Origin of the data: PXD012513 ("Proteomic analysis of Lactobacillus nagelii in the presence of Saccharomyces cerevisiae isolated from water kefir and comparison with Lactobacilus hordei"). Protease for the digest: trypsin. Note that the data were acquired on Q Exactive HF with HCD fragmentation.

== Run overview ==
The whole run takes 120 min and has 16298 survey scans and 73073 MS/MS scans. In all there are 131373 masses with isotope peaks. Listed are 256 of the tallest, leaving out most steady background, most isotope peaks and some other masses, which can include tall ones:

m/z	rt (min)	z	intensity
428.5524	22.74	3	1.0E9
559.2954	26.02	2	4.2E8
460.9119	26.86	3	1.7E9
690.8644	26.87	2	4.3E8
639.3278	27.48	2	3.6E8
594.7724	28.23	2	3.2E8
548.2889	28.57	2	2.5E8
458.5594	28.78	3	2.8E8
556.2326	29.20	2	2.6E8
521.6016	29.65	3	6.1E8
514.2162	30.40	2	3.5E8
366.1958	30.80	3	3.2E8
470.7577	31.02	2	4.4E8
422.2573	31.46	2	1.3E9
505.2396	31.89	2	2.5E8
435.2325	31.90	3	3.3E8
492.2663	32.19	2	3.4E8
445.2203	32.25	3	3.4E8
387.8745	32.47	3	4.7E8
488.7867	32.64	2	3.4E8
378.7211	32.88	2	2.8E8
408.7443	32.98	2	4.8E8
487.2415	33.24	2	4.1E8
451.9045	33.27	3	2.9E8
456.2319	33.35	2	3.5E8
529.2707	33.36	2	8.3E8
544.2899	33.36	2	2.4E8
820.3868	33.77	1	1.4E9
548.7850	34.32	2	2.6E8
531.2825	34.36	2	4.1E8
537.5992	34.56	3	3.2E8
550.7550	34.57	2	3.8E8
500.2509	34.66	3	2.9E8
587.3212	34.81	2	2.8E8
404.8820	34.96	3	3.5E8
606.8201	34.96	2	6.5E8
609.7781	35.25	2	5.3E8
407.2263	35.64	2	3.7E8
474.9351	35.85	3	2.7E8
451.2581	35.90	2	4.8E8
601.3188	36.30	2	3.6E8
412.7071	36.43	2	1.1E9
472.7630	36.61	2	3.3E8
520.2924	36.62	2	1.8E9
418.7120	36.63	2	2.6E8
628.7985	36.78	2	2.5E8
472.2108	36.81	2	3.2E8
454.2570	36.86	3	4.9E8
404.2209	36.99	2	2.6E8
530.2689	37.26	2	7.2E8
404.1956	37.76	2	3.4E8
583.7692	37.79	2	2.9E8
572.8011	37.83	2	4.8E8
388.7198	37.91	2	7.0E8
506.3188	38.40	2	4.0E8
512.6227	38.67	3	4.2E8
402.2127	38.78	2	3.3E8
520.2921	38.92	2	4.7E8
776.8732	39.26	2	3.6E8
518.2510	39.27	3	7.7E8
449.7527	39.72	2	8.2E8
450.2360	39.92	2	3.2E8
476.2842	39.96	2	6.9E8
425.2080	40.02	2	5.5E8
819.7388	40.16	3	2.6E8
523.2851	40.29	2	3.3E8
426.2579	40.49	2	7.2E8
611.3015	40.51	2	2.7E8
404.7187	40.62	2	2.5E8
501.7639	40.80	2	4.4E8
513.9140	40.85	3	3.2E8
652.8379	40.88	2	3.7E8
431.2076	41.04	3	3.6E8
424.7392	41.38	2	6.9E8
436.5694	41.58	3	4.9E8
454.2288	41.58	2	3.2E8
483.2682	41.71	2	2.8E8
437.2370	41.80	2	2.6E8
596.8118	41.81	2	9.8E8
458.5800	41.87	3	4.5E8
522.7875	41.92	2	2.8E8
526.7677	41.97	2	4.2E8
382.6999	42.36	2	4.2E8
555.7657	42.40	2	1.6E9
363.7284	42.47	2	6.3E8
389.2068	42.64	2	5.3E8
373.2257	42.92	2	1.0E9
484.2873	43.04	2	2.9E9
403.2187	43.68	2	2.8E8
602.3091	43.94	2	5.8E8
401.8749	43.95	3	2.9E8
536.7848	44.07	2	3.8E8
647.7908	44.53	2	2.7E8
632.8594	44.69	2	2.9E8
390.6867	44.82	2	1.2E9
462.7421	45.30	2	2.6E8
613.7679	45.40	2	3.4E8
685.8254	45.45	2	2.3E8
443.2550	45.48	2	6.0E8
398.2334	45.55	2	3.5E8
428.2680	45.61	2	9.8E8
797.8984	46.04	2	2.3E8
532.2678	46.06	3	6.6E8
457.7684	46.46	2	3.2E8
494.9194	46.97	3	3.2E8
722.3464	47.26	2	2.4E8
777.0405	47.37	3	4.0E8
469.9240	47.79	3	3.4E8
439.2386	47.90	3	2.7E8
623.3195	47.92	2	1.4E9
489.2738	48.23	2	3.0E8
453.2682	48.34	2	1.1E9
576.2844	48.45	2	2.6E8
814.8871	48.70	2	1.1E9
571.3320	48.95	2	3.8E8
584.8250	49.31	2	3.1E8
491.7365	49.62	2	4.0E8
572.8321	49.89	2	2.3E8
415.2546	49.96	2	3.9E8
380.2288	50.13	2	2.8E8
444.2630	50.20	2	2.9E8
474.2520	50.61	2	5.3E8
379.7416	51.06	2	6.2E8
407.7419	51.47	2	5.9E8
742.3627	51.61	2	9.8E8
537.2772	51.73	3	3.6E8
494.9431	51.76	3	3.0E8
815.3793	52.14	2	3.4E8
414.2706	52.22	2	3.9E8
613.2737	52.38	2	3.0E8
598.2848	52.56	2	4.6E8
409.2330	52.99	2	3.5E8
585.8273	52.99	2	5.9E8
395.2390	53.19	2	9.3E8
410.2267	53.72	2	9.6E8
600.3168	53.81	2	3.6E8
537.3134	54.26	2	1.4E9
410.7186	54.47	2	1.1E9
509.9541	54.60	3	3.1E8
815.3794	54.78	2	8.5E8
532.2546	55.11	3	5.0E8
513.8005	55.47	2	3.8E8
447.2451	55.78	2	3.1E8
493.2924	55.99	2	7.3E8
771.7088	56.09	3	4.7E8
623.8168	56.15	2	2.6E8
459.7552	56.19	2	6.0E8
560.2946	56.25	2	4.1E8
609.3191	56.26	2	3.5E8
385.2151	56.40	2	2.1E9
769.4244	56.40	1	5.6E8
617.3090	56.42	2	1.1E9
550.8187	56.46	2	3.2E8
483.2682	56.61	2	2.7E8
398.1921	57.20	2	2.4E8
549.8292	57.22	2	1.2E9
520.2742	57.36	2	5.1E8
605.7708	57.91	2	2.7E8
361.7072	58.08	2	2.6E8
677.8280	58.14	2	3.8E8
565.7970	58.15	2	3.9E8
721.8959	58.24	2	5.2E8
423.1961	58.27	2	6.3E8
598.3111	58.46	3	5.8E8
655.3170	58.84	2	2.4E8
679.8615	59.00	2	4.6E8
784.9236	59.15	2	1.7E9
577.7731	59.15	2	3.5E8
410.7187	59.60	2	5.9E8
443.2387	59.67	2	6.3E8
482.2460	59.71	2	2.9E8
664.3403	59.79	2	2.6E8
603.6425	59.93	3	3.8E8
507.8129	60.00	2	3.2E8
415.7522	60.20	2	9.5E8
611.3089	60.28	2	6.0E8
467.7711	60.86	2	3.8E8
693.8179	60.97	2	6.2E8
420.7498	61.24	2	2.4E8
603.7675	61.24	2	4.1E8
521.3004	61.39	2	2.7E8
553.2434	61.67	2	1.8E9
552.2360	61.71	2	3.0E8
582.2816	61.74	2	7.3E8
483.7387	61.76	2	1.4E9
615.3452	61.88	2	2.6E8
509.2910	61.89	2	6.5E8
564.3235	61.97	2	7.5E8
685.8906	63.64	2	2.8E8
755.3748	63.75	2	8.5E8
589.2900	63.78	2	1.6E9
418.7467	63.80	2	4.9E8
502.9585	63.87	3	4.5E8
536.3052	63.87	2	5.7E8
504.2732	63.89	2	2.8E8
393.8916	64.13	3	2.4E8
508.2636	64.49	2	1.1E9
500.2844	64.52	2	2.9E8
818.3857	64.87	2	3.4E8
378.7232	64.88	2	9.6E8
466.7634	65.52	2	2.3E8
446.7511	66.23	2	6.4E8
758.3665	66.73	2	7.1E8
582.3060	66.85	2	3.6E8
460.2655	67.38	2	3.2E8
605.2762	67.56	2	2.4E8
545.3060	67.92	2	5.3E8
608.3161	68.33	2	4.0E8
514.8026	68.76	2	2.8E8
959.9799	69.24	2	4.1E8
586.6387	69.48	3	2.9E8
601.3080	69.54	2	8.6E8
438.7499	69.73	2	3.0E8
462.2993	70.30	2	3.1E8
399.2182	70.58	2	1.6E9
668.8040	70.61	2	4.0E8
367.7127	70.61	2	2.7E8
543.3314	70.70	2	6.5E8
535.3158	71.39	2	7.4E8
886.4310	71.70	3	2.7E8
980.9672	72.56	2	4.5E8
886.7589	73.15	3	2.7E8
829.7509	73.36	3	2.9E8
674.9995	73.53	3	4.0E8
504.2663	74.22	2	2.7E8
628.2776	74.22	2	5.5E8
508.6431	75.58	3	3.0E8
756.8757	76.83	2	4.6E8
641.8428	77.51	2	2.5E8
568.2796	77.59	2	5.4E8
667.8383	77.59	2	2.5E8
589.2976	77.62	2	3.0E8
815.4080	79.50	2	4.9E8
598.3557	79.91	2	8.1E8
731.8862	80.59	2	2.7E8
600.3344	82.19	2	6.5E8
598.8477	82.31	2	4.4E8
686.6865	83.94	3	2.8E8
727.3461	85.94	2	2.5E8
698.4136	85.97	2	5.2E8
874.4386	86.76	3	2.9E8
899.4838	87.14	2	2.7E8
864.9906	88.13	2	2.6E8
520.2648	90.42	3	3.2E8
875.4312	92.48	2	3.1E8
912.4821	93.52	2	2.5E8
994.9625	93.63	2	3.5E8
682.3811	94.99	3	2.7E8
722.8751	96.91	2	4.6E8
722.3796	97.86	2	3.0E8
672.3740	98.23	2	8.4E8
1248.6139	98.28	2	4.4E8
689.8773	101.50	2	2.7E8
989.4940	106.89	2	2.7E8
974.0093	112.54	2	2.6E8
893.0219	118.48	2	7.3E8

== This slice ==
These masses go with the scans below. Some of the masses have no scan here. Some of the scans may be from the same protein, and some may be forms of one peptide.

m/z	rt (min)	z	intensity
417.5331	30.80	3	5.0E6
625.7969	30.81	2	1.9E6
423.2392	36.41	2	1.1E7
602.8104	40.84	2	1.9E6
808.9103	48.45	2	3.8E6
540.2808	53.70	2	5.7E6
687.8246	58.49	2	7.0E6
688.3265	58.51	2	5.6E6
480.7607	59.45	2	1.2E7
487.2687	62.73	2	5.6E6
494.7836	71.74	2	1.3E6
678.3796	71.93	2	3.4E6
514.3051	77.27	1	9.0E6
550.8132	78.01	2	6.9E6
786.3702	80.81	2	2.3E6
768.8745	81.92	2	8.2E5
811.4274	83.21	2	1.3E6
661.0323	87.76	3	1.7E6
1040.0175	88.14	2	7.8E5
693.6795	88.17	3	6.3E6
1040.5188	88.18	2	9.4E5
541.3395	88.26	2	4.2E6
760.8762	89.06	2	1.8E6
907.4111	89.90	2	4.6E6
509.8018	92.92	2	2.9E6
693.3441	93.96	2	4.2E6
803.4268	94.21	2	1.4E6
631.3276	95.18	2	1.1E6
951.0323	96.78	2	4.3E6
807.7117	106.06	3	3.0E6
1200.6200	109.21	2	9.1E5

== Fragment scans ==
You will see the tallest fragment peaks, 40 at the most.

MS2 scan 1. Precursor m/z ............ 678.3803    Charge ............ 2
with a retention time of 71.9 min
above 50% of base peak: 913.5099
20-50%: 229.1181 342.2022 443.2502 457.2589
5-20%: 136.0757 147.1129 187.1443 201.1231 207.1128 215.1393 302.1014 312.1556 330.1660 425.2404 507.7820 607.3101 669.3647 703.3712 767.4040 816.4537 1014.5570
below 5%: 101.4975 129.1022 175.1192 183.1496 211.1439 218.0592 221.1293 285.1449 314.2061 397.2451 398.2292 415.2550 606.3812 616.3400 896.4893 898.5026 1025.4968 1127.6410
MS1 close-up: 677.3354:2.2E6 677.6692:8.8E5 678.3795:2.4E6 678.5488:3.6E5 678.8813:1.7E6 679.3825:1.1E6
Peak annotations: [(147.11, "y1"), (616.34, "y5"), (703.37, "y6"), (816.45, "y7"), (913.51, "y8"), (457.26, "y8²⁺"), (1014.56, "y9"), (507.78, "y9²⁺"), (1127.64, "y10"), (229.12, "b2"), (342.20, "b3"), (443.25, "b4"), (129.10, "y1-H2O"), (896.49, "y8-NH3"), (425.24, "b4-H2O"), (201.12, "a2"), (314.21, "a3"), (415.26, "a4"), (183.15, "internal-PL-CO"), (187.14, "internal-LT-CO"), (211.14, "internal-PL"), (215.14, "internal-LT"), (312.16, "internal-DLT-H2O"), (330.17, "internal-DLT")]
Top hit: LDLTPLSNQQVK 99%
Protein: Peptide ABC transporter substrate-binding protein (BSQ49_02080, A0A3S6QMC4, Liquorilactobacillus hordei)

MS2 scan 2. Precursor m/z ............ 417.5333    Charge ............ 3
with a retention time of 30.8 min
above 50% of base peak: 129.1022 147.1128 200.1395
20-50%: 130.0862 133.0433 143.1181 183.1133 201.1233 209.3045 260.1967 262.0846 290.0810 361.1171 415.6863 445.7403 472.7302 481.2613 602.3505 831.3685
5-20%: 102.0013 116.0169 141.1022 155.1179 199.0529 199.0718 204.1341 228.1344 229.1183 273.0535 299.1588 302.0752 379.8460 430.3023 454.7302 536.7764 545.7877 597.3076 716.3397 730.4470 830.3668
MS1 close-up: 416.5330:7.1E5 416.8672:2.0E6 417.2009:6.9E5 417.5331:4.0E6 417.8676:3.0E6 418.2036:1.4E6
Peak annotations: [(147.11, "y1"), (260.20, "y2"), (430.30, "y4"), (602.35, "y6"), (730.45, "y7"), (445.74, "y8²⁺"), (481.26, "y9²⁺"), (545.79, "y10²⁺"), (290.08, "b2"), (361.12, "b3"), (129.10, "y1-H2O"), (130.09, "y1-NH3"), (536.78, "y10-H2O²⁺"), (133.04, "a1"), (262.08, "a2")]
Top hit: C[+57.0215]EAC[+57.0215]KGDGIIK 99%
Protein: UvrABC system protein A (uvrA, A0A3Q8C8Y0, Liquorilactobacillus hordei)

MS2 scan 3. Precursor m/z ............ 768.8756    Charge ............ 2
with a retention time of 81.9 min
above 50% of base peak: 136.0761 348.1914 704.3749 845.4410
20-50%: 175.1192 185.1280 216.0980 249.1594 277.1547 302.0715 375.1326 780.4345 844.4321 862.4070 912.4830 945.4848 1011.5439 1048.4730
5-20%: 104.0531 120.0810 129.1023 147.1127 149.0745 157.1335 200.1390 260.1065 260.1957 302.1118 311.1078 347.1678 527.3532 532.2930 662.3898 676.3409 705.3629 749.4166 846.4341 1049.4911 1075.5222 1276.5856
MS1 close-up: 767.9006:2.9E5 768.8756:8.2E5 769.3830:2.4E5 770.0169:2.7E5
Peak annotations: [(147.11, "y1"), (260.20, "y2"), (662.39, "y6"), (749.42, "y7"), (912.48, "y8"), (1011.54, "y9"), (216.10, "b2"), (129.10, "y1-H2O"), (104.05, "immonium M"), (120.08, "immonium F"), (136.08, "immonium Y")]
Top hit: SQYM[+15.9949]VYSGPFTIK 99%
Protein: Peptide ABC transporter substrate-binding protein (BSQ49_02080, A0A3S6QMC4, Liquorilactobacillus hordei)
Further peaks fit a co-eluting peptide: AIYLETPTNPLM[+15.9949]R (2+, m/z 767.90): y1 175.12, b2 185.13, b3 348.19, y4 532.29, y7 844.43, y8 945.48

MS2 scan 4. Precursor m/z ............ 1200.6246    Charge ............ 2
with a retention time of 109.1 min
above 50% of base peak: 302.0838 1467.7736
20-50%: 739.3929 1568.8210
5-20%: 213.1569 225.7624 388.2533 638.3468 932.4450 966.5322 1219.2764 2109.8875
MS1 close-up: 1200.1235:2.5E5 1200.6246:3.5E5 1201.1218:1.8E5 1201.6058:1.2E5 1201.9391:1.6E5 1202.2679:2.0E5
Peak annotations: [(388.25, "y3"), (638.35, "y5"), (739.39, "y6"), (1467.77, "y12"), (1568.82, "y13"), (932.45, "b9")]
Top hit: IFNGDQGVTPIYQQVTSYLQK picked at isotope +1 85%
Protein: Peptide ABC transporter substrate-binding protein (BSQ49_02080, A0A3S6QMC4, Liquorilactobacillus hordei)

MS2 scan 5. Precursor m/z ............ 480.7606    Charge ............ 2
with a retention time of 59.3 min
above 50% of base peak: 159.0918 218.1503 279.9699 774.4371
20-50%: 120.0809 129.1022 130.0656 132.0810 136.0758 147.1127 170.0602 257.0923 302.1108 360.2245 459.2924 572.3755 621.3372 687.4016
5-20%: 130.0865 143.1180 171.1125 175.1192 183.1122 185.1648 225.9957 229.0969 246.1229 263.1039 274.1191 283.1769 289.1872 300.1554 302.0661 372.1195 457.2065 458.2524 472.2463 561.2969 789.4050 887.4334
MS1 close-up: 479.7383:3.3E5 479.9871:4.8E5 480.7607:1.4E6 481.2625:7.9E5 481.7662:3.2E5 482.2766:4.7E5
Peak annotations: [(147.11, "y1"), (218.15, "y2"), (289.19, "y3"), (360.22, "y4"), (459.29, "y5"), (572.38, "y6"), (687.40, "y7"), (774.44, "y8"), (274.12, "b2"), (129.10, "y1-H2O"), (130.09, "y1-NH3"), (246.12, "a2"), (472.25, "precursor-NH3²⁺"), (143.12, "internal-VA-CO"), (171.11, "internal-VA"), (159.09, "immonium W")]
Top hit: WSDLVAAAK 99%
Protein: Peptide ABC transporter substrate-binding protein (BSQ49_02080, A0A3S6QMC4, Liquorilactobacillus hordei)

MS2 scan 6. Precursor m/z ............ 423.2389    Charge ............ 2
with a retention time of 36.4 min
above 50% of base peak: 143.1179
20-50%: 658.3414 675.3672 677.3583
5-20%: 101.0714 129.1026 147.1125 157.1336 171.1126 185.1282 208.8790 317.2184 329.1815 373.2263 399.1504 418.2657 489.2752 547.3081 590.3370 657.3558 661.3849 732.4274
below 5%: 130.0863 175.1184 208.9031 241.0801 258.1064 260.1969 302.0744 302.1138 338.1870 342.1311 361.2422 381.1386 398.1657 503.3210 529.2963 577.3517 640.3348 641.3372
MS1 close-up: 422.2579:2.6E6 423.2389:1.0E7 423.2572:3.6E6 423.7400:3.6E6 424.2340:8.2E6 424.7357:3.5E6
Peak annotations: [(147.11, "y1"), (260.20, "y2"), (317.22, "y3"), (418.27, "y4"), (547.31, "y5"), (675.37, "y6"), (338.19, "y6²⁺"), (171.11, "b2"), (129.10, "y1-H2O"), (130.09, "y1-NH3"), (529.30, "y5-H2O"), (657.36, "y6-H2O"), (658.34, "y6-NH3"), (329.18, "y6-H2O²⁺"), (143.12, "a2"), (258.11, "internal-QE"), (101.07, "immonium Q")]
Top hit: GLQETGLK 99%
Protein: Peptide ABC transporter substrate-binding protein (BSQ49_02080, A0A3S6QMC4, Liquorilactobacillus hordei)
Further peaks fit a co-eluting peptide: LAASAATIK (2+, m/z 423.26): b2 185.13, y3 361.24, y5 503.32, y7 661.38, y8 732.43

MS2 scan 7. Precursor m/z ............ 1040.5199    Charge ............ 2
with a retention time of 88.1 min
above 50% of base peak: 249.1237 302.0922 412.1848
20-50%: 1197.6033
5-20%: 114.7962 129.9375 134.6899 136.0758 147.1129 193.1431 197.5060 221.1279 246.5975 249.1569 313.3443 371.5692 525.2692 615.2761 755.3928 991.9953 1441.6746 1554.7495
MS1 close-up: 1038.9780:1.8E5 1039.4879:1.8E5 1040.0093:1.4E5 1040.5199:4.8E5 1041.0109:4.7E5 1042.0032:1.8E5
Peak annotations: [(147.11, "y1"), (1197.60, "y11"), (1441.67, "y13"), (1554.75, "y14"), (249.12, "b2"), (412.18, "b3"), (525.27, "b4"), (221.13, "a2"), (136.08, "immonium Y")]
Top hit: TFYILDEPTTGLHTDDIK picked at isotope +1 90%
Protein: UvrABC system protein A (uvrA, A0A3Q8C8Y0, Liquorilactobacillus hordei)

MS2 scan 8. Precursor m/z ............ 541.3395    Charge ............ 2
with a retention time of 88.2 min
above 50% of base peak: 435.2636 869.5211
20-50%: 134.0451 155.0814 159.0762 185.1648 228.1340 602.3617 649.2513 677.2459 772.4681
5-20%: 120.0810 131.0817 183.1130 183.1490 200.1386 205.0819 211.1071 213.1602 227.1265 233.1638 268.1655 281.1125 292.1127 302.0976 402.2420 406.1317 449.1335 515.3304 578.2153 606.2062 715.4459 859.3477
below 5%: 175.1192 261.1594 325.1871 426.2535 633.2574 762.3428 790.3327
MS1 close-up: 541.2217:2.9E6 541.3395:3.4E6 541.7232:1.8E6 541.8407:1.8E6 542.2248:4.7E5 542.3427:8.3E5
Peak annotations: [(175.12, "y1"), (402.24, "y3"), (515.33, "y4"), (602.36, "y5"), (715.45, "y6"), (772.47, "y7"), (869.52, "y8"), (435.26, "y8²⁺"), (213.16, "b2"), (185.16, "a2"), (155.08, "internal-PG"), (200.14, "internal-IN-CO"), (228.13, "internal-IN"), (268.17, "internal-LPG")]
Top hit: VLPGLSINIR 99%
Protein: Peptide ABC transporter substrate-binding protein (BSQ49_02080, A0A3S6QMC4, Liquorilactobacillus hordei)

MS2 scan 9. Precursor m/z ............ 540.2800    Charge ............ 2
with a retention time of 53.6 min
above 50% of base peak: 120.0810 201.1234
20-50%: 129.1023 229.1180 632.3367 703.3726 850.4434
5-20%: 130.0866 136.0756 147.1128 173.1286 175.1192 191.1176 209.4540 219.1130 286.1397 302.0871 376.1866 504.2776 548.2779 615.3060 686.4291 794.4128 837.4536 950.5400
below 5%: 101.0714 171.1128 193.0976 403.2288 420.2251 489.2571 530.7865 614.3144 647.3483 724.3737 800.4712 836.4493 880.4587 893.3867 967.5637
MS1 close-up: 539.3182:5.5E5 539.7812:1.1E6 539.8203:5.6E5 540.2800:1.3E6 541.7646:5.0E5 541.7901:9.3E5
Peak annotations: [(147.11, "y1"), (403.23, "y4"), (504.28, "y5"), (632.34, "y6"), (703.37, "y7"), (850.44, "y8"), (229.12, "b2"), (376.19, "b3"), (129.10, "y1-H2O"), (130.09, "y1-NH3"), (615.31, "y6-NH3"), (201.12, "a2"), (191.12, "internal-FA-CO"), (219.11, "internal-FA"), (101.07, "immonium Q"), (120.08, "immonium F")]
Top hit: DLFAQTNAAK picked at isotope +1 99%
Protein: UvrABC system protein A (uvrA, A0A3Q8C8Y0, Liquorilactobacillus hordei)

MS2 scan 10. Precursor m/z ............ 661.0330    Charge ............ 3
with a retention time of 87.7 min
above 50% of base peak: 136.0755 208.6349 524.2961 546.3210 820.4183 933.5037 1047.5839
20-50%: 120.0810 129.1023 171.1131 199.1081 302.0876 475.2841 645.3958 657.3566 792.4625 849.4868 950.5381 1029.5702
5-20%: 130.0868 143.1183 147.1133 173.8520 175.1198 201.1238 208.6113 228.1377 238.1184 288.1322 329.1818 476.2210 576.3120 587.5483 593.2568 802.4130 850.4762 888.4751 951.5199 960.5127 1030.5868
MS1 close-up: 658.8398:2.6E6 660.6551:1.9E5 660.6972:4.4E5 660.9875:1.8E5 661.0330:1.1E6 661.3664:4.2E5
Peak annotations: [(147.11, "y1"), (475.28, "y5"), (546.32, "y6"), (645.40, "y7"), (792.46, "y8"), (849.49, "y9"), (950.54, "y10"), (1047.58, "y11"), (524.30, "y11²⁺"), (657.36, "b7"), (329.18, "b7²⁺"), (820.42, "b8"), (933.50, "b9"), (129.10, "y1-H2O"), (130.09, "y1-NH3"), (201.12, "y2-NH3"), (1029.57, "y11-H2O"), (802.41, "b8-H2O"), (143.12, "internal-LG-CO"), (171.11, "internal-LG"), (199.11, "internal-PT"), (120.08, "immonium F"), (136.08, "immonium Y")]
Top hit: KVLGDGSYIPTGFVASGLAK picked at isotope +1 99%
Protein: Peptide ABC transporter substrate-binding protein (BSQ49_02080, A0A3S6QMC4, Liquorilactobacillus hordei)

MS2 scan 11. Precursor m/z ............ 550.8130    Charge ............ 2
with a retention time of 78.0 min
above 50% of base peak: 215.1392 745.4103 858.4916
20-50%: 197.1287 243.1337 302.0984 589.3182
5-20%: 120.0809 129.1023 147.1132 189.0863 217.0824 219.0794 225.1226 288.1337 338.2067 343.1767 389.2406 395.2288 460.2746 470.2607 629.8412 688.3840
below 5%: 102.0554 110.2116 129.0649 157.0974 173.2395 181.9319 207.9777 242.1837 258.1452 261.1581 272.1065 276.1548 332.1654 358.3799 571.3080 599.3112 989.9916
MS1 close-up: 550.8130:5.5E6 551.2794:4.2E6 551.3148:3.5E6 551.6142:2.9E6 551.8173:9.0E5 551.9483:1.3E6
Peak annotations: [(147.11, "y1"), (276.15, "y2"), (389.24, "y3"), (460.27, "y4"), (589.32, "y5"), (688.38, "y6"), (745.41, "y7"), (858.49, "y8"), (243.13, "b2"), (129.10, "y1-H2O"), (258.15, "y2-H2O"), (571.31, "y5-H2O"), (225.12, "b2-H2O"), (338.21, "b3-H2O"), (395.23, "b4-H2O"), (102.06, "a1"), (215.14, "a2"), (157.10, "internal-GV")]
Top hit: EILGVEALEK 99%
Protein: UvrABC system protein A (uvrA, A0A3Q8C8Y0, Liquorilactobacillus hordei)

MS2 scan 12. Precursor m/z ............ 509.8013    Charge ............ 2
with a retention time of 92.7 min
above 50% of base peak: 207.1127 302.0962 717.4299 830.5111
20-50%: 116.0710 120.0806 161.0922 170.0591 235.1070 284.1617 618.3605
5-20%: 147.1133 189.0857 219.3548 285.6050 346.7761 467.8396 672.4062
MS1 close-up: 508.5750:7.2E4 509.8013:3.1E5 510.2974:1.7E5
Peak annotations: [(147.11, "y1"), (618.36, "y5"), (717.43, "y6"), (830.51, "y7"), (189.09, "b2"), (284.16, "b3-H2O"), (161.09, "a2")]
Top hit: STLVNMILK 90%
Protein: UvrABC system protein A (uvrA, A0A3Q8C8Y0, Liquorilactobacillus hordei)

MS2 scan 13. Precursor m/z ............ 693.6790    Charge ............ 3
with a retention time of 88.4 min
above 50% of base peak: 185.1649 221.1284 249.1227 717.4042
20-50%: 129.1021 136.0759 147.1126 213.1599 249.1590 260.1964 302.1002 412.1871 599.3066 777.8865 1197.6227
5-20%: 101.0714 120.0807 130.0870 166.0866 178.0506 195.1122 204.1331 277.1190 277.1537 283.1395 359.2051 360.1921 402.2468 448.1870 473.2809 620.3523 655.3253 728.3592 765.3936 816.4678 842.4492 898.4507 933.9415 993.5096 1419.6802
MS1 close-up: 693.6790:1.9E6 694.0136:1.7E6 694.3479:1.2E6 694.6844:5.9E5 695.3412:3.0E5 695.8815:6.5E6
Peak annotations: [(147.11, "y1"), (260.20, "y2"), (728.36, "y6"), (898.45, "y8"), (1197.62, "y11"), (599.31, "y11²⁺"), (777.89, "y14²⁺"), (249.12, "b2"), (412.19, "b3"), (129.10, "y1-H2O"), (130.09, "y1-NH3"), (655.33, "y12-NH3²⁺"), (620.35, "b5-H2O"), (221.13, "a2"), (249.16, "internal-YI-CO"), (277.15, "internal-YI"), (120.08, "immonium F"), (136.08, "immonium Y")]
Top hit: TFYILDEPTTGLHTDDIK 90%
Protein: UvrABC system protein A (uvrA, A0A3Q8C8Y0, Liquorilactobacillus hordei)

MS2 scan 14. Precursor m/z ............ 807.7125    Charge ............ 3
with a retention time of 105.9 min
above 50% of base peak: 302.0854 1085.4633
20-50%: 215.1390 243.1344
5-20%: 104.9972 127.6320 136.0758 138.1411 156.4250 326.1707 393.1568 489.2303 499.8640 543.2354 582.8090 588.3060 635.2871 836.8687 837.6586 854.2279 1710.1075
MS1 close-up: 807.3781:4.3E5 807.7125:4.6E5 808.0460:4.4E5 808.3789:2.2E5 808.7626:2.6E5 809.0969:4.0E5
Peak annotations: [(1085.46, "y9"), (543.24, "y9²⁺"), (243.13, "b2"), (635.29, "b5"), (215.14, "a2"), (326.17, "internal-LPD"), (393.16, "internal-MNF"), (588.31, "internal-PDLYV"), (136.08, "immonium Y")]
Top hit: IEMNFLPDLYVPC[+57.0215]EVC[+57.0215]HGAR picked at isotope +1 60%
Protein: UvrABC system protein A (uvrA, A0A3Q8C8Y0, Liquorilactobacillus hordei), if the peptide is right

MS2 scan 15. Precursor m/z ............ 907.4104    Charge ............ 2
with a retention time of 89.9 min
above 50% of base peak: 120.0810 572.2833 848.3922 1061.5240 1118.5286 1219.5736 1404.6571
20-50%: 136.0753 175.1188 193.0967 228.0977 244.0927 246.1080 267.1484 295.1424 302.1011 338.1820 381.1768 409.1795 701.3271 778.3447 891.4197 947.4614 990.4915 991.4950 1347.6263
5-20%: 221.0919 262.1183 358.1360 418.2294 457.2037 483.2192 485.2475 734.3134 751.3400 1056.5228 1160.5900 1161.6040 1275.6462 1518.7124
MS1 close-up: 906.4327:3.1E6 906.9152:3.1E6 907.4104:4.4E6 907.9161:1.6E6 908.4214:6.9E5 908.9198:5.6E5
Peak annotations: [(175.12, "y1"), (338.18, "y2"), (485.25, "y3"), (572.28, "y4"), (701.33, "y5"), (848.39, "y6"), (947.46, "y7"), (1118.53, "y9"), (1219.57, "y10"), (1347.63, "y11"), (1404.66, "y12"), (246.11, "b3"), (228.10, "b3-H2O"), (734.31, "b8-H2O"), (193.10, "internal-GY-CO"), (221.09, "internal-GY"), (120.08, "immonium F"), (136.08, "immonium Y")]
Top hit: STGYGQTGNVFESFYR picked at isotope +1 99%
Protein: Peptide ABC transporter substrate-binding protein (BSQ49_02080, A0A3S6QMC4, Liquorilactobacillus hordei)

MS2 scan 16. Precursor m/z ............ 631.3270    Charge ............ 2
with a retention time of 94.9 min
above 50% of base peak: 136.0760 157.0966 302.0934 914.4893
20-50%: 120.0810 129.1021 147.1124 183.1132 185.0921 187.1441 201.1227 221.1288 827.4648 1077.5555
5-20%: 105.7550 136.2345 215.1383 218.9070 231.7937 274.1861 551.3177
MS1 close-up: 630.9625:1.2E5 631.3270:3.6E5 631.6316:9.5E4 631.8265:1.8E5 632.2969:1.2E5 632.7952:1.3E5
Peak annotations: [(147.11, "y1"), (551.32, "y5"), (827.46, "y7"), (914.49, "y8"), (1077.56, "y9"), (185.09, "b2"), (129.10, "y1-H2O"), (157.10, "a2"), (120.08, "immonium F"), (136.08, "immonium Y")]
Top hit: SPYSYLFSGIK 99%
Protein: Peptide ABC transporter substrate-binding protein (BSQ49_02080, A0A3S6QMC4, Liquorilactobacillus hordei)

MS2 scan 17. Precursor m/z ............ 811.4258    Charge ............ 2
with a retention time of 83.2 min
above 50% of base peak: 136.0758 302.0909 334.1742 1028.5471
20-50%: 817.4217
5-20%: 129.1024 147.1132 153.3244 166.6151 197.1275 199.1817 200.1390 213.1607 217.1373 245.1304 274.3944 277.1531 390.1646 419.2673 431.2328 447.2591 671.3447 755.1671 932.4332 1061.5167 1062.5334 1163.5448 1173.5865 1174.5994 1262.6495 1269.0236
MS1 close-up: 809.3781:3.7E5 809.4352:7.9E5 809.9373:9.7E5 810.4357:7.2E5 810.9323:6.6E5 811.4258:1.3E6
Peak annotations: [(147.11, "y1"), (671.34, "y6"), (1028.55, "y9"), (1262.65, "y11"), (213.16, "b2"), (431.23, "b4"), (129.10, "y1-H2O"), (1174.60, "y10-NH3"), (136.08, "immonium Y")]
Top hit: VLM[+15.9949]AYPLFGPQNQK 90%
Protein: Peptide ABC transporter substrate-binding protein (BSQ49_02080, A0A3S6QMC4, Liquorilactobacillus hordei)

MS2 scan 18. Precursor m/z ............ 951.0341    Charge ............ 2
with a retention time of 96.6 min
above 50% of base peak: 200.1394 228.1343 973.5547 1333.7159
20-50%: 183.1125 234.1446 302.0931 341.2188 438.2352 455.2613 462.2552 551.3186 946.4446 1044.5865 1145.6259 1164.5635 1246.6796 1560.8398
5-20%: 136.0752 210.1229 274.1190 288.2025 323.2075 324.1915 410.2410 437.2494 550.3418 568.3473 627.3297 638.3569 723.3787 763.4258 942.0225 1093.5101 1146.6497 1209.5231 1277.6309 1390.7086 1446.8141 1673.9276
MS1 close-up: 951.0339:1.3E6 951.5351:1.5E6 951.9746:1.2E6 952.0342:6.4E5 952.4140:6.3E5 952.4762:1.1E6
Peak annotations: [(234.14, "y2"), (462.26, "y4"), (763.43, "y7"), (973.55, "y9"), (1044.59, "y10"), (1145.63, "y11"), (1246.68, "y12"), (1333.72, "y13"), (1446.81, "y14"), (1560.84, "y15"), (1673.93, "y16"), (228.13, "b2"), (341.22, "b3"), (455.26, "b4"), (568.35, "b5"), (210.12, "b2-H2O"), (323.21, "b3-H2O"), (324.19, "b3-NH3"), (437.25, "b4-H2O"), (438.24, "b4-NH3"), (550.34, "b5-H2O"), (551.32, "b5-NH3"), (638.36, "b6-NH3"), (200.14, "a2"), (942.02, "precursor-H2O²⁺"), (627.33, "internal-PLSTID")]
Top hit: QVLNLSTTAPLSTIDISK 99%
Protein: Peptide ABC transporter substrate-binding protein (BSQ49_02080, A0A3S6QMC4, Liquorilactobacillus hordei)

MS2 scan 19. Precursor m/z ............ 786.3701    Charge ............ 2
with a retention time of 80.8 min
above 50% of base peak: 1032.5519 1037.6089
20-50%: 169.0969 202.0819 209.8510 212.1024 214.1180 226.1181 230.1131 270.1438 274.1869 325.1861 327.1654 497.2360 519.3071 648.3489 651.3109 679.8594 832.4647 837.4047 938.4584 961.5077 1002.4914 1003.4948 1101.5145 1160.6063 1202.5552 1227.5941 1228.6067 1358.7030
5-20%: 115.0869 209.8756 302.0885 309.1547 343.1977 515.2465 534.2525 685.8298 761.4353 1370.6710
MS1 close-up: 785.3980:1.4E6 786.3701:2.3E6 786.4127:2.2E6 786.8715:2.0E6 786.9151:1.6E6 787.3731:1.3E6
Peak annotations: [(274.19, "y2"), (651.31, "y5"), (837.40, "y7"), (938.46, "y8"), (1101.51, "y9"), (1202.56, "y10"), (1370.67, "y12"), (685.83, "y12²⁺"), (202.08, "b2"), (270.14, "internal-PAT"), (534.25, "internal-PATYT")]
Top hit: SNPATYTSVFDDVR 99%
Protein: UvrABC system protein A (uvrA, A0A3Q8C8Y0, Liquorilactobacillus hordei)
Further peaks fit a co-eluting peptide: VNPTQAEAITMAAVR (2+, m/z 786.41): b2 214.12, y6 648.35, y7 761.44, y8 832.46, y9 961.51, y10 1032.55, y11 1160.61, b12 1227.59, y13 1358.70

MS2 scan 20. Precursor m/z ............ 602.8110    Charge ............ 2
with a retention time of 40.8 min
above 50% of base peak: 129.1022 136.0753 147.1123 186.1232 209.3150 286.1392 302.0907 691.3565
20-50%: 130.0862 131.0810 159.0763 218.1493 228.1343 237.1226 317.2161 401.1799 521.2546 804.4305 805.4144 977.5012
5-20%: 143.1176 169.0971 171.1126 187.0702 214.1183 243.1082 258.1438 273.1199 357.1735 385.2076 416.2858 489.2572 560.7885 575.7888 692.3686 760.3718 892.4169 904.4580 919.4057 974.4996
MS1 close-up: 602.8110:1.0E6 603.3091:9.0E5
Peak annotations: [(147.11, "y1"), (521.25, "y5"), (691.36, "y7"), (804.43, "y8"), (159.08, "b2"), (273.12, "b3"), (401.18, "b4"), (129.10, "y1-H2O"), (130.09, "y1-NH3"), (131.08, "a2"), (258.14, "internal-GIS")]
Top hit: SANQIGISATDK 99%
Protein: Peptide ABC transporter substrate-binding protein (BSQ49_02080, A0A3S6QMC4, Liquorilactobacillus hordei)

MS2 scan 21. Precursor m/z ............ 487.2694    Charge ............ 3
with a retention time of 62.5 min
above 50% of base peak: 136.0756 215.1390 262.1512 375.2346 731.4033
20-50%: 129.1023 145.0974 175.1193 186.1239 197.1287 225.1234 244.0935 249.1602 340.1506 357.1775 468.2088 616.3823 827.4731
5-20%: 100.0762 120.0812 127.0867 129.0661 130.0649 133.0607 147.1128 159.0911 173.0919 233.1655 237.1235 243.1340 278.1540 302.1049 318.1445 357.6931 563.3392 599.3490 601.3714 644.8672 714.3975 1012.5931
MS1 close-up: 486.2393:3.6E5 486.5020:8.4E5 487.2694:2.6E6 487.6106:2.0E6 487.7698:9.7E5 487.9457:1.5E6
Peak annotations: no assignments
Top hit: no confident match

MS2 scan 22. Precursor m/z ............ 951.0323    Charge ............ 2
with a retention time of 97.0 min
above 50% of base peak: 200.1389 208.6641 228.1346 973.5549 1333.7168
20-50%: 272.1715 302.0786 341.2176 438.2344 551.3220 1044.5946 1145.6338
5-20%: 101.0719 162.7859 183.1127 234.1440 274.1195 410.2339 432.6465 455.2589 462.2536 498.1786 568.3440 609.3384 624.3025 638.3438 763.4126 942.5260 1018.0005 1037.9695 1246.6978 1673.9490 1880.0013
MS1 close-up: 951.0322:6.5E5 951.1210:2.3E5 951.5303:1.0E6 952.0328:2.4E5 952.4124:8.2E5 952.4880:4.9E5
Same precursor as scan 18 and at about the same time. Recurring here: that scan's y4, y7, y9, y10, y11, y12, y13 and y16.
Peak annotations: [(234.14, "y2"), (462.25, "y4"), (763.41, "y7"), (973.55, "y9"), (1044.59, "y10"), (1145.63, "y11"), (1246.70, "y12"), (1333.72, "y13"), (1673.95, "y16"), (228.13, "b2"), (341.22, "b3"), (455.26, "b4"), (568.34, "b5"), (438.23, "b4-NH3"), (551.32, "b5-NH3"), (638.34, "b6-NH3"), (101.07, "a1"), (200.14, "a2"), (942.53, "precursor-NH3²⁺")]
Top hit: QVLNLSTTAPLSTIDISK 99%
Protein: Peptide ABC transporter substrate-binding protein (BSQ49_02080, A0A3S6QMC4, Liquorilactobacillus hordei)

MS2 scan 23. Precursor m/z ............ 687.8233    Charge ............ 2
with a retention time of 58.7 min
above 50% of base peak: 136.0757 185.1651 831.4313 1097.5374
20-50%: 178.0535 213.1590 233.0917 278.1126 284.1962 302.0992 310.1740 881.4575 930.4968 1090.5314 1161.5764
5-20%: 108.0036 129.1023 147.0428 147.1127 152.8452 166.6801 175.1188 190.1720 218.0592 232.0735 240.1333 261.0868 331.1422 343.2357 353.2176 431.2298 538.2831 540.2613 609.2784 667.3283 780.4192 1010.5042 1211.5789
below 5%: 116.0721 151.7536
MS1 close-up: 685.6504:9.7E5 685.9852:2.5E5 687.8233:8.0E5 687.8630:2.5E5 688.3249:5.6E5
Peak annotations: [(147.11, "y1"), (310.17, "y2"), (538.28, "y4"), (667.33, "y5"), (780.42, "y6"), (881.46, "y7"), (1010.50, "y8"), (1097.54, "y9"), (1211.58, "y10"), (278.11, "b2"), (129.10, "y1-H2O"), (540.26, "y9-H2O²⁺"), (261.09, "b2-NH3"), (136.08, "immonium Y")]
Top hit: YNSETLEVEYK 99%
Protein: UvrABC system protein A (uvrA, A0A3Q8C8Y0, Liquorilactobacillus hordei)

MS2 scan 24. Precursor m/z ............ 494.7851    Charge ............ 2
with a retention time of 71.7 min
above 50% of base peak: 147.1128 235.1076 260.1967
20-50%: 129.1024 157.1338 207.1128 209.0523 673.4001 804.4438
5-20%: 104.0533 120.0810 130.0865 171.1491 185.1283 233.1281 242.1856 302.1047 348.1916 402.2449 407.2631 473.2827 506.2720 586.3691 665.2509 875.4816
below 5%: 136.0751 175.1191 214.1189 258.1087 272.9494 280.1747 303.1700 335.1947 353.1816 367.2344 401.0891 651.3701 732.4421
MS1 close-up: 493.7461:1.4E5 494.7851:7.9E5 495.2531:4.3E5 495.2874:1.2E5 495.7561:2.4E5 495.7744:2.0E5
Peak annotations: [(175.12, "y1"), (402.24, "y3"), (473.28, "y4"), (586.37, "y5"), (673.40, "y6"), (804.44, "y7"), (875.48, "y8"), (185.13, "b2"), (157.13, "a2"), (104.05, "immonium M")]
Top hit: LAMSLAINR 99%
Protein: Peptide ABC transporter substrate-binding protein (BSQ49_02080, A0A3S6QMC4, Liquorilactobacillus hordei)

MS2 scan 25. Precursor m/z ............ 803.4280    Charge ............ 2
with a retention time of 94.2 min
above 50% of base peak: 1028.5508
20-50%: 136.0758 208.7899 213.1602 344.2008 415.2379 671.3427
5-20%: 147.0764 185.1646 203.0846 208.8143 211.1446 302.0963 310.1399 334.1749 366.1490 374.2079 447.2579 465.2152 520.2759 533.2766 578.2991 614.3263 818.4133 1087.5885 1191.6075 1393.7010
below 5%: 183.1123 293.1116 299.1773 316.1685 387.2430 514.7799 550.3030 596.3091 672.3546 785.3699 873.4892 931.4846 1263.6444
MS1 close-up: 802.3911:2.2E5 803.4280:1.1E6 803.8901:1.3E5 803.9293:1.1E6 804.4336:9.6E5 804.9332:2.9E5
Against scan 17, this peptide measures about 16.00 Da lighter. The peaks in common include scan 17's b2, y6 and y9. Shifted by that mass: that scan's b4 to 415.24.
Peak annotations: [(614.33, "y5"), (671.34, "y6"), (818.41, "y7"), (931.48, "y8"), (1028.55, "y9"), (514.78, "y9²⁺"), (1191.61, "y10"), (596.31, "y10²⁺"), (1393.70, "y12"), (213.16, "b2"), (344.20, "b3"), (415.24, "b4"), (578.30, "b5"), (185.16, "a2"), (387.24, "a4"), (550.30, "a5"), (203.08, "internal-MA"), (211.14, "internal-PL"), (316.17, "internal-LMA"), (366.15, "internal-MAY"), (374.21, "internal-YPL"), (136.08, "immonium Y")]
Top hit: VLMAYPLFGPQNQK 99%
Protein: Peptide ABC transporter substrate-binding protein (BSQ49_02080, A0A3S6QMC4, Liquorilactobacillus hordei)

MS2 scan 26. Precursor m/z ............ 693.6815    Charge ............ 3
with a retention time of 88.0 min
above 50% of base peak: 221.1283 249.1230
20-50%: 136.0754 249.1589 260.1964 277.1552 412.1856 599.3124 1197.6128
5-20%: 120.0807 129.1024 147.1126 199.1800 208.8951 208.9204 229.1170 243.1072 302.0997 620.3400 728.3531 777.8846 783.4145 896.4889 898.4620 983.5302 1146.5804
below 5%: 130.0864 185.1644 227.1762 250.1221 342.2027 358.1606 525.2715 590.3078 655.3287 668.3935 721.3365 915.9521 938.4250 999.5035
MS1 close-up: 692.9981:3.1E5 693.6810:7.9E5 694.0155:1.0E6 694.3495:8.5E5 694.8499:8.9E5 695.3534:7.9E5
Same precursor as scan 13 and at about the same time. Recurring here: that scan's b3, y1, y2, y6, y8, y11, y11²⁺ and y14²⁺.
Peak annotations: [(147.11, "y1"), (260.20, "y2"), (728.35, "y6"), (898.46, "y8"), (999.50, "y9"), (1197.61, "y11"), (599.31, "y11²⁺"), (721.34, "y13²⁺"), (777.88, "y14²⁺"), (915.95, "y16²⁺"), (249.12, "b2"), (412.19, "b3"), (525.27, "b4"), (129.10, "y1-H2O"), (130.09, "y1-NH3"), (590.31, "y11-H2O²⁺"), (655.33, "y12-NH3²⁺"), (620.34, "b5-H2O"), (221.13, "a2"), (199.18, "internal-IL-CO"), (227.18, "internal-IL"), (229.12, "internal-LD"), (249.16, "internal-YI-CO"), (277.16, "internal-YI"), (342.20, "internal-ILD"), (358.16, "internal-LDE"), (120.08, "immonium F"), (136.08, "immonium Y")]
Top hit: TFYILDEPTTGLHTDDIK 99%
Protein: UvrABC system protein A (uvrA, A0A3Q8C8Y0, Liquorilactobacillus hordei)

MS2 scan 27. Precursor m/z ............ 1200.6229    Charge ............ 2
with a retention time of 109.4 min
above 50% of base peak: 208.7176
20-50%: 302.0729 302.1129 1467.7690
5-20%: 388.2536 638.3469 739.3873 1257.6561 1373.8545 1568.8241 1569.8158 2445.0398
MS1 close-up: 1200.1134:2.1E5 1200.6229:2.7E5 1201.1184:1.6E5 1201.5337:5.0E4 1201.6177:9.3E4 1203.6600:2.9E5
Peak annotations: [(388.25, "y3"), (638.35, "y5"), (739.39, "y6"), (1257.66, "y10"), (1467.77, "y12"), (1568.82, "y13"), (1569.82, "y13 M+1")]
Top hit: IFNGDQGVTPIYQQVTSYLQK picked at isotope +1 80%; else IFN[+0.9840]GDQGVTPIYQQVTSYLQK 5%
A deamidated peptide is hard to tell from a heavier isotope of the unmodified one.
Protein: Peptide ABC transporter substrate-binding protein (BSQ49_02080, A0A3S6QMC4, Liquorilactobacillus hordei)

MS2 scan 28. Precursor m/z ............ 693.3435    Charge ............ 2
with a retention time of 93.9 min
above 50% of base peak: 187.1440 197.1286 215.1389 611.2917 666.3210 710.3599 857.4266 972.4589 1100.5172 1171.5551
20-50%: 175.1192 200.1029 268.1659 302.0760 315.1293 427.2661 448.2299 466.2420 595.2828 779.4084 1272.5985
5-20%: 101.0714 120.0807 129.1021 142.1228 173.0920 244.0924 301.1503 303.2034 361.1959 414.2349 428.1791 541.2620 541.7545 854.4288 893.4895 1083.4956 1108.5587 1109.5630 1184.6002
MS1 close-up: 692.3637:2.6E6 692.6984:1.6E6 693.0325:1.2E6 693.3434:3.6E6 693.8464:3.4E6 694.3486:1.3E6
Peak annotations: [(175.12, "y1"), (361.20, "y2"), (448.23, "y3"), (611.29, "y4"), (710.36, "y5"), (857.43, "y6"), (972.46, "y7"), (1100.52, "y8"), (1171.56, "y9"), (1272.60, "y10"), (215.14, "b2"), (414.23, "b4"), (1083.50, "y8-NH3"), (541.75, "y8-H2O²⁺"), (197.13, "b2-H2O"), (268.17, "b3-H2O"), (187.14, "a2"), (173.09, "internal-TA"), (200.10, "internal-AQ"), (244.09, "internal-QD"), (301.15, "internal-TAQ"), (315.13, "internal-AQD"), (101.07, "immonium Q"), (120.08, "immonium F")]
Top hit: ITAQDFVYSWR 99%
Protein: Peptide ABC transporter substrate-binding protein (BSQ49_02080, A0A3S6QMC4, Liquorilactobacillus hordei)

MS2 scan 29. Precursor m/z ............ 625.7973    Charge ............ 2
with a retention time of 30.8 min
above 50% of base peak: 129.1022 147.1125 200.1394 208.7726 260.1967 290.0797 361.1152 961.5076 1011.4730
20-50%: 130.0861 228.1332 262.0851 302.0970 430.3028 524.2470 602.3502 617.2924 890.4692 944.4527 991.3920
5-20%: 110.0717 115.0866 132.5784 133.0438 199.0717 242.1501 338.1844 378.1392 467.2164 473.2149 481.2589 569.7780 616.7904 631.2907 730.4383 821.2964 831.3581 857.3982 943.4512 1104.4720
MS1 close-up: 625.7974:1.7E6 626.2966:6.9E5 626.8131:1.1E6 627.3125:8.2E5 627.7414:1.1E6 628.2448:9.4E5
Same neutral mass as scan 2, at another charge and at about the same time. The peaks in common include that scan's b2, b3, y1, y2, y4, y6, y7 and y9²⁺.
Peak annotations: [(147.11, "y1"), (260.20, "y2"), (430.30, "y4"), (602.35, "y6"), (730.44, "y7"), (890.47, "y8"), (961.51, "y9"), (481.26, "y9²⁺"), (290.08, "b2"), (361.12, "b3"), (821.30, "b7"), (991.39, "b9"), (1104.47, "b10"), (129.10, "y1-H2O"), (130.09, "y1-NH3"), (133.04, "a1"), (262.09, "a2"), (616.79, "precursor-H2O²⁺"), (617.29, "precursor-NH3²⁺")]
Top hit: C[+57.0215]EAC[+57.0215]KGDGIIK 99%
Protein: UvrABC system protein A (uvrA, A0A3Q8C8Y0, Liquorilactobacillus hordei)

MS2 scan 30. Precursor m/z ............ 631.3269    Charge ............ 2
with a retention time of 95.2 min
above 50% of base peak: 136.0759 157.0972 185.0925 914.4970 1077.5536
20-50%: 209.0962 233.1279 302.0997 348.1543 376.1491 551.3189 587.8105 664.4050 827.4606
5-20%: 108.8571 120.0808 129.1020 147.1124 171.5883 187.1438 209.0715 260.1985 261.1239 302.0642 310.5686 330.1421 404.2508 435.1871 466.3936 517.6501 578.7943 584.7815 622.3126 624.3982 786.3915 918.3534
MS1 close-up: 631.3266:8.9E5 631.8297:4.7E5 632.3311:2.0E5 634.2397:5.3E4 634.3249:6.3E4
The same precursor as scan 16 and at about the same time. The peaks in common include scan 16's b2, y1, y5, y7, y8 and y9.
Peak annotations: [(147.11, "y1"), (260.20, "y2"), (404.25, "y4"), (551.32, "y5"), (664.41, "y6"), (827.46, "y7"), (914.50, "y8"), (1077.55, "y9"), (587.81, "y10²⁺"), (185.09, "b2"), (348.15, "b3"), (435.19, "b4"), (129.10, "y1-H2O"), (330.14, "b3-H2O"), (157.10, "a2"), (622.31, "precursor-H2O²⁺"), (233.13, "internal-PY-CO"), (261.12, "internal-PY"), (120.08, "immonium F"), (136.08, "immonium Y")]
Top hit: SPYSYLFSGIK 99%
Protein: Peptide ABC transporter substrate-binding protein (BSQ49_02080, A0A3S6QMC4, Liquorilactobacillus hordei)

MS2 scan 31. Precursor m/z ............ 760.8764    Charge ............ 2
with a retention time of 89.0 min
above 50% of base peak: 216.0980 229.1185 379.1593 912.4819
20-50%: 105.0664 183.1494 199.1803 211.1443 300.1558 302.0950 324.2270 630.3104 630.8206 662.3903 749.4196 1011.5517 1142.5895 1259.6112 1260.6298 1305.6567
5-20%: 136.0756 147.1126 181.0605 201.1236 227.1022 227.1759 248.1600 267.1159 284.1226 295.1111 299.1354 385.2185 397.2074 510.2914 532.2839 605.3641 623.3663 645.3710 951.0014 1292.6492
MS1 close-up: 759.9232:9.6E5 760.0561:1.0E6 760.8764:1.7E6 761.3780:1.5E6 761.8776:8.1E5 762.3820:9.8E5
Relative to scan 3, this peptide measures about 16.00 Da lighter. Recurring here: that scan's b2, y1, y6, y7, y8 and y9.
Peak annotations: [(147.11, "y1"), (605.36, "y5"), (662.39, "y6"), (749.42, "y7"), (912.48, "y8"), (1011.55, "y9"), (1142.59, "y10"), (1305.66, "y11"), (216.10, "b2"), (379.16, "b3"), (267.12, "internal-YM-CO"), (295.11, "internal-YM"), (136.08, "immonium Y")]
Top hit: SQYMVYSGPFTIK 98%
Protein: Peptide ABC transporter substrate-binding protein (BSQ49_02080, A0A3S6QMC4, Liquorilactobacillus hordei)

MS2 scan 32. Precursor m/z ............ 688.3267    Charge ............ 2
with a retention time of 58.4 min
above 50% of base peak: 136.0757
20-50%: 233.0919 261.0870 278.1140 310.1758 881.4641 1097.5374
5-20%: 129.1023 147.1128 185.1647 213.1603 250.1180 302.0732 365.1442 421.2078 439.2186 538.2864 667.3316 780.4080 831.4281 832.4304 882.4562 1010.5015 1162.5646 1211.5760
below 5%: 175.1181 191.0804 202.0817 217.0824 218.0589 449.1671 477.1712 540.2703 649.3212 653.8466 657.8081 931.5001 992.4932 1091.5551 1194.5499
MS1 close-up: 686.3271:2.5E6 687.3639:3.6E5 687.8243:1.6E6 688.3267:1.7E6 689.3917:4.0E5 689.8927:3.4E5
Peak annotations: [(147.11, "y1"), (310.18, "y2"), (439.22, "y3"), (538.29, "y4"), (667.33, "y5"), (780.41, "y6"), (881.46, "y7"), (1010.50, "y8"), (1097.54, "y9"), (1211.58, "y10"), (278.11, "b2"), (365.14, "b3"), (129.10, "y1-H2O"), (421.21, "y3-H2O"), (649.32, "y5-H2O"), (992.49, "y8-H2O"), (540.27, "y9-H2O²⁺"), (1194.55, "y10-NH3"), (261.09, "b2-NH3"), (250.12, "a2"), (202.08, "internal-NS"), (217.08, "internal-SE"), (136.08, "immonium Y")]
Top hit: YNSETLEVEYK picked at isotope +1 99%
Protein: UvrABC system protein A (uvrA, A0A3Q8C8Y0, Liquorilactobacillus hordei)

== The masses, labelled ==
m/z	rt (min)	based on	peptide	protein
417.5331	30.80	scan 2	C[+57.0215]EAC[+57.0215]KGDGIIK	uvrA
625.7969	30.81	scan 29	C[+57.0215]EAC[+57.0215]KGDGIIK	uvrA
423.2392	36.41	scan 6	GLQETGLK	Peptide ABC transporter substrate-binding protein (A0A3S6QMC4)
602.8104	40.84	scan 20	SANQIGISATDK	Peptide ABC transporter substrate-binding protein (A0A3S6QMC4)
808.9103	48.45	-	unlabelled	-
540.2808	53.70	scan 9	DLFAQTNAAK picked at isotope +1	uvrA
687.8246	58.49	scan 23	YNSETLEVEYK	uvrA
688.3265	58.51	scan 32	YNSETLEVEYK picked at isotope +1	uvrA
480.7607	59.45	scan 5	WSDLVAAAK	Peptide ABC transporter substrate-binding protein (A0A3S6QMC4)
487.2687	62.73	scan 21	unlabelled	-
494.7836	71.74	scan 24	LAMSLAINR	Peptide ABC transporter substrate-binding protein (A0A3S6QMC4)
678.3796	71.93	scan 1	LDLTPLSNQQVK	Peptide ABC transporter substrate-binding protein (A0A3S6QMC4)
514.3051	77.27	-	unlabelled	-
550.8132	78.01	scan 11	EILGVEALEK	uvrA
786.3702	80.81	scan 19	SNPATYTSVFDDVR	uvrA
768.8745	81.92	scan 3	SQYM[+15.9949]VYSGPFTIK	Peptide ABC transporter substrate-binding protein (A0A3S6QMC4)
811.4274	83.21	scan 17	VLM[+15.9949]AYPLFGPQNQK	Peptide ABC transporter substrate-binding protein (A0A3S6QMC4)
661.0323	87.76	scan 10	KVLGDGSYIPTGFVASGLAK picked at isotope +1	Peptide ABC transporter substrate-binding protein (A0A3S6QMC4)
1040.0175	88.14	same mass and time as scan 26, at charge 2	TFYILDEPTTGLHTDDIK	uvrA
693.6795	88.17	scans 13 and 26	TFYILDEPTTGLHTDDIK	uvrA
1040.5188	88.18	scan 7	TFYILDEPTTGLHTDDIK picked at isotope +1	uvrA
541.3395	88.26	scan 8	VLPGLSINIR	Peptide ABC transporter substrate-binding protein (A0A3S6QMC4)
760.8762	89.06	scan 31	SQYMVYSGPFTIK	Peptide ABC transporter substrate-binding protein (A0A3S6QMC4)
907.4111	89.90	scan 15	STGYGQTGNVFESFYR picked at isotope +1	Peptide ABC transporter substrate-binding protein (A0A3S6QMC4)
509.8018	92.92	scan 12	STLVNMILK	uvrA
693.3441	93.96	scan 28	ITAQDFVYSWR	Peptide ABC transporter substrate-binding protein (A0A3S6QMC4)
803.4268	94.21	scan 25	VLMAYPLFGPQNQK	Peptide ABC transporter substrate-binding protein (A0A3S6QMC4)
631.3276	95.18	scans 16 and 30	SPYSYLFSGIK	Peptide ABC transporter substrate-binding protein (A0A3S6QMC4)
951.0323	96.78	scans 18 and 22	QVLNLSTTAPLSTIDISK	Peptide ABC transporter substrate-binding protein (A0A3S6QMC4)
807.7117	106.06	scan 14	IEMNFLPDLYVPC[+57.0215]EVC[+57.0215]HGAR picked at isotope +1 (uncertain)	uvrA, if the peptide is right
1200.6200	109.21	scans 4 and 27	IFNGDQGVTPIYQQVTSYLQK picked at isotope +1	Peptide ABC transporter substrate-binding protein (A0A3S6QMC4)

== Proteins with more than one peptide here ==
- Scans 1, 3, 4, 5, 6, 8, 10, 15, 16, 17, 18, 20, 22, 24, 25, 27, 28, 30 and 31: 14 peptides of Peptide ABC transporter substrate-binding protein (BSQ49_02080, A0A3S6QMC4, Liquorilactobacillus hordei). These scans cover residues 32-65, 104-114, 123-133, 144-155, 171-184, 197-209, 257-268, 309-317, 323-342, 374-381, 410-419 and 491-520 of its 543 residues.
- Scans 2, 7, 9, 11, 12, 13, 19, 23, 26, 29 and 32: 7 peptides of UvrABC system protein A (uvrA, A0A3Q8C8Y0, Liquorilactobacillus hordei). These scans cover residues 646-654, 673-682, 697-720, 738-748, 769-779 and 850-867 of its 943 residues. Scan 14 may belong here too.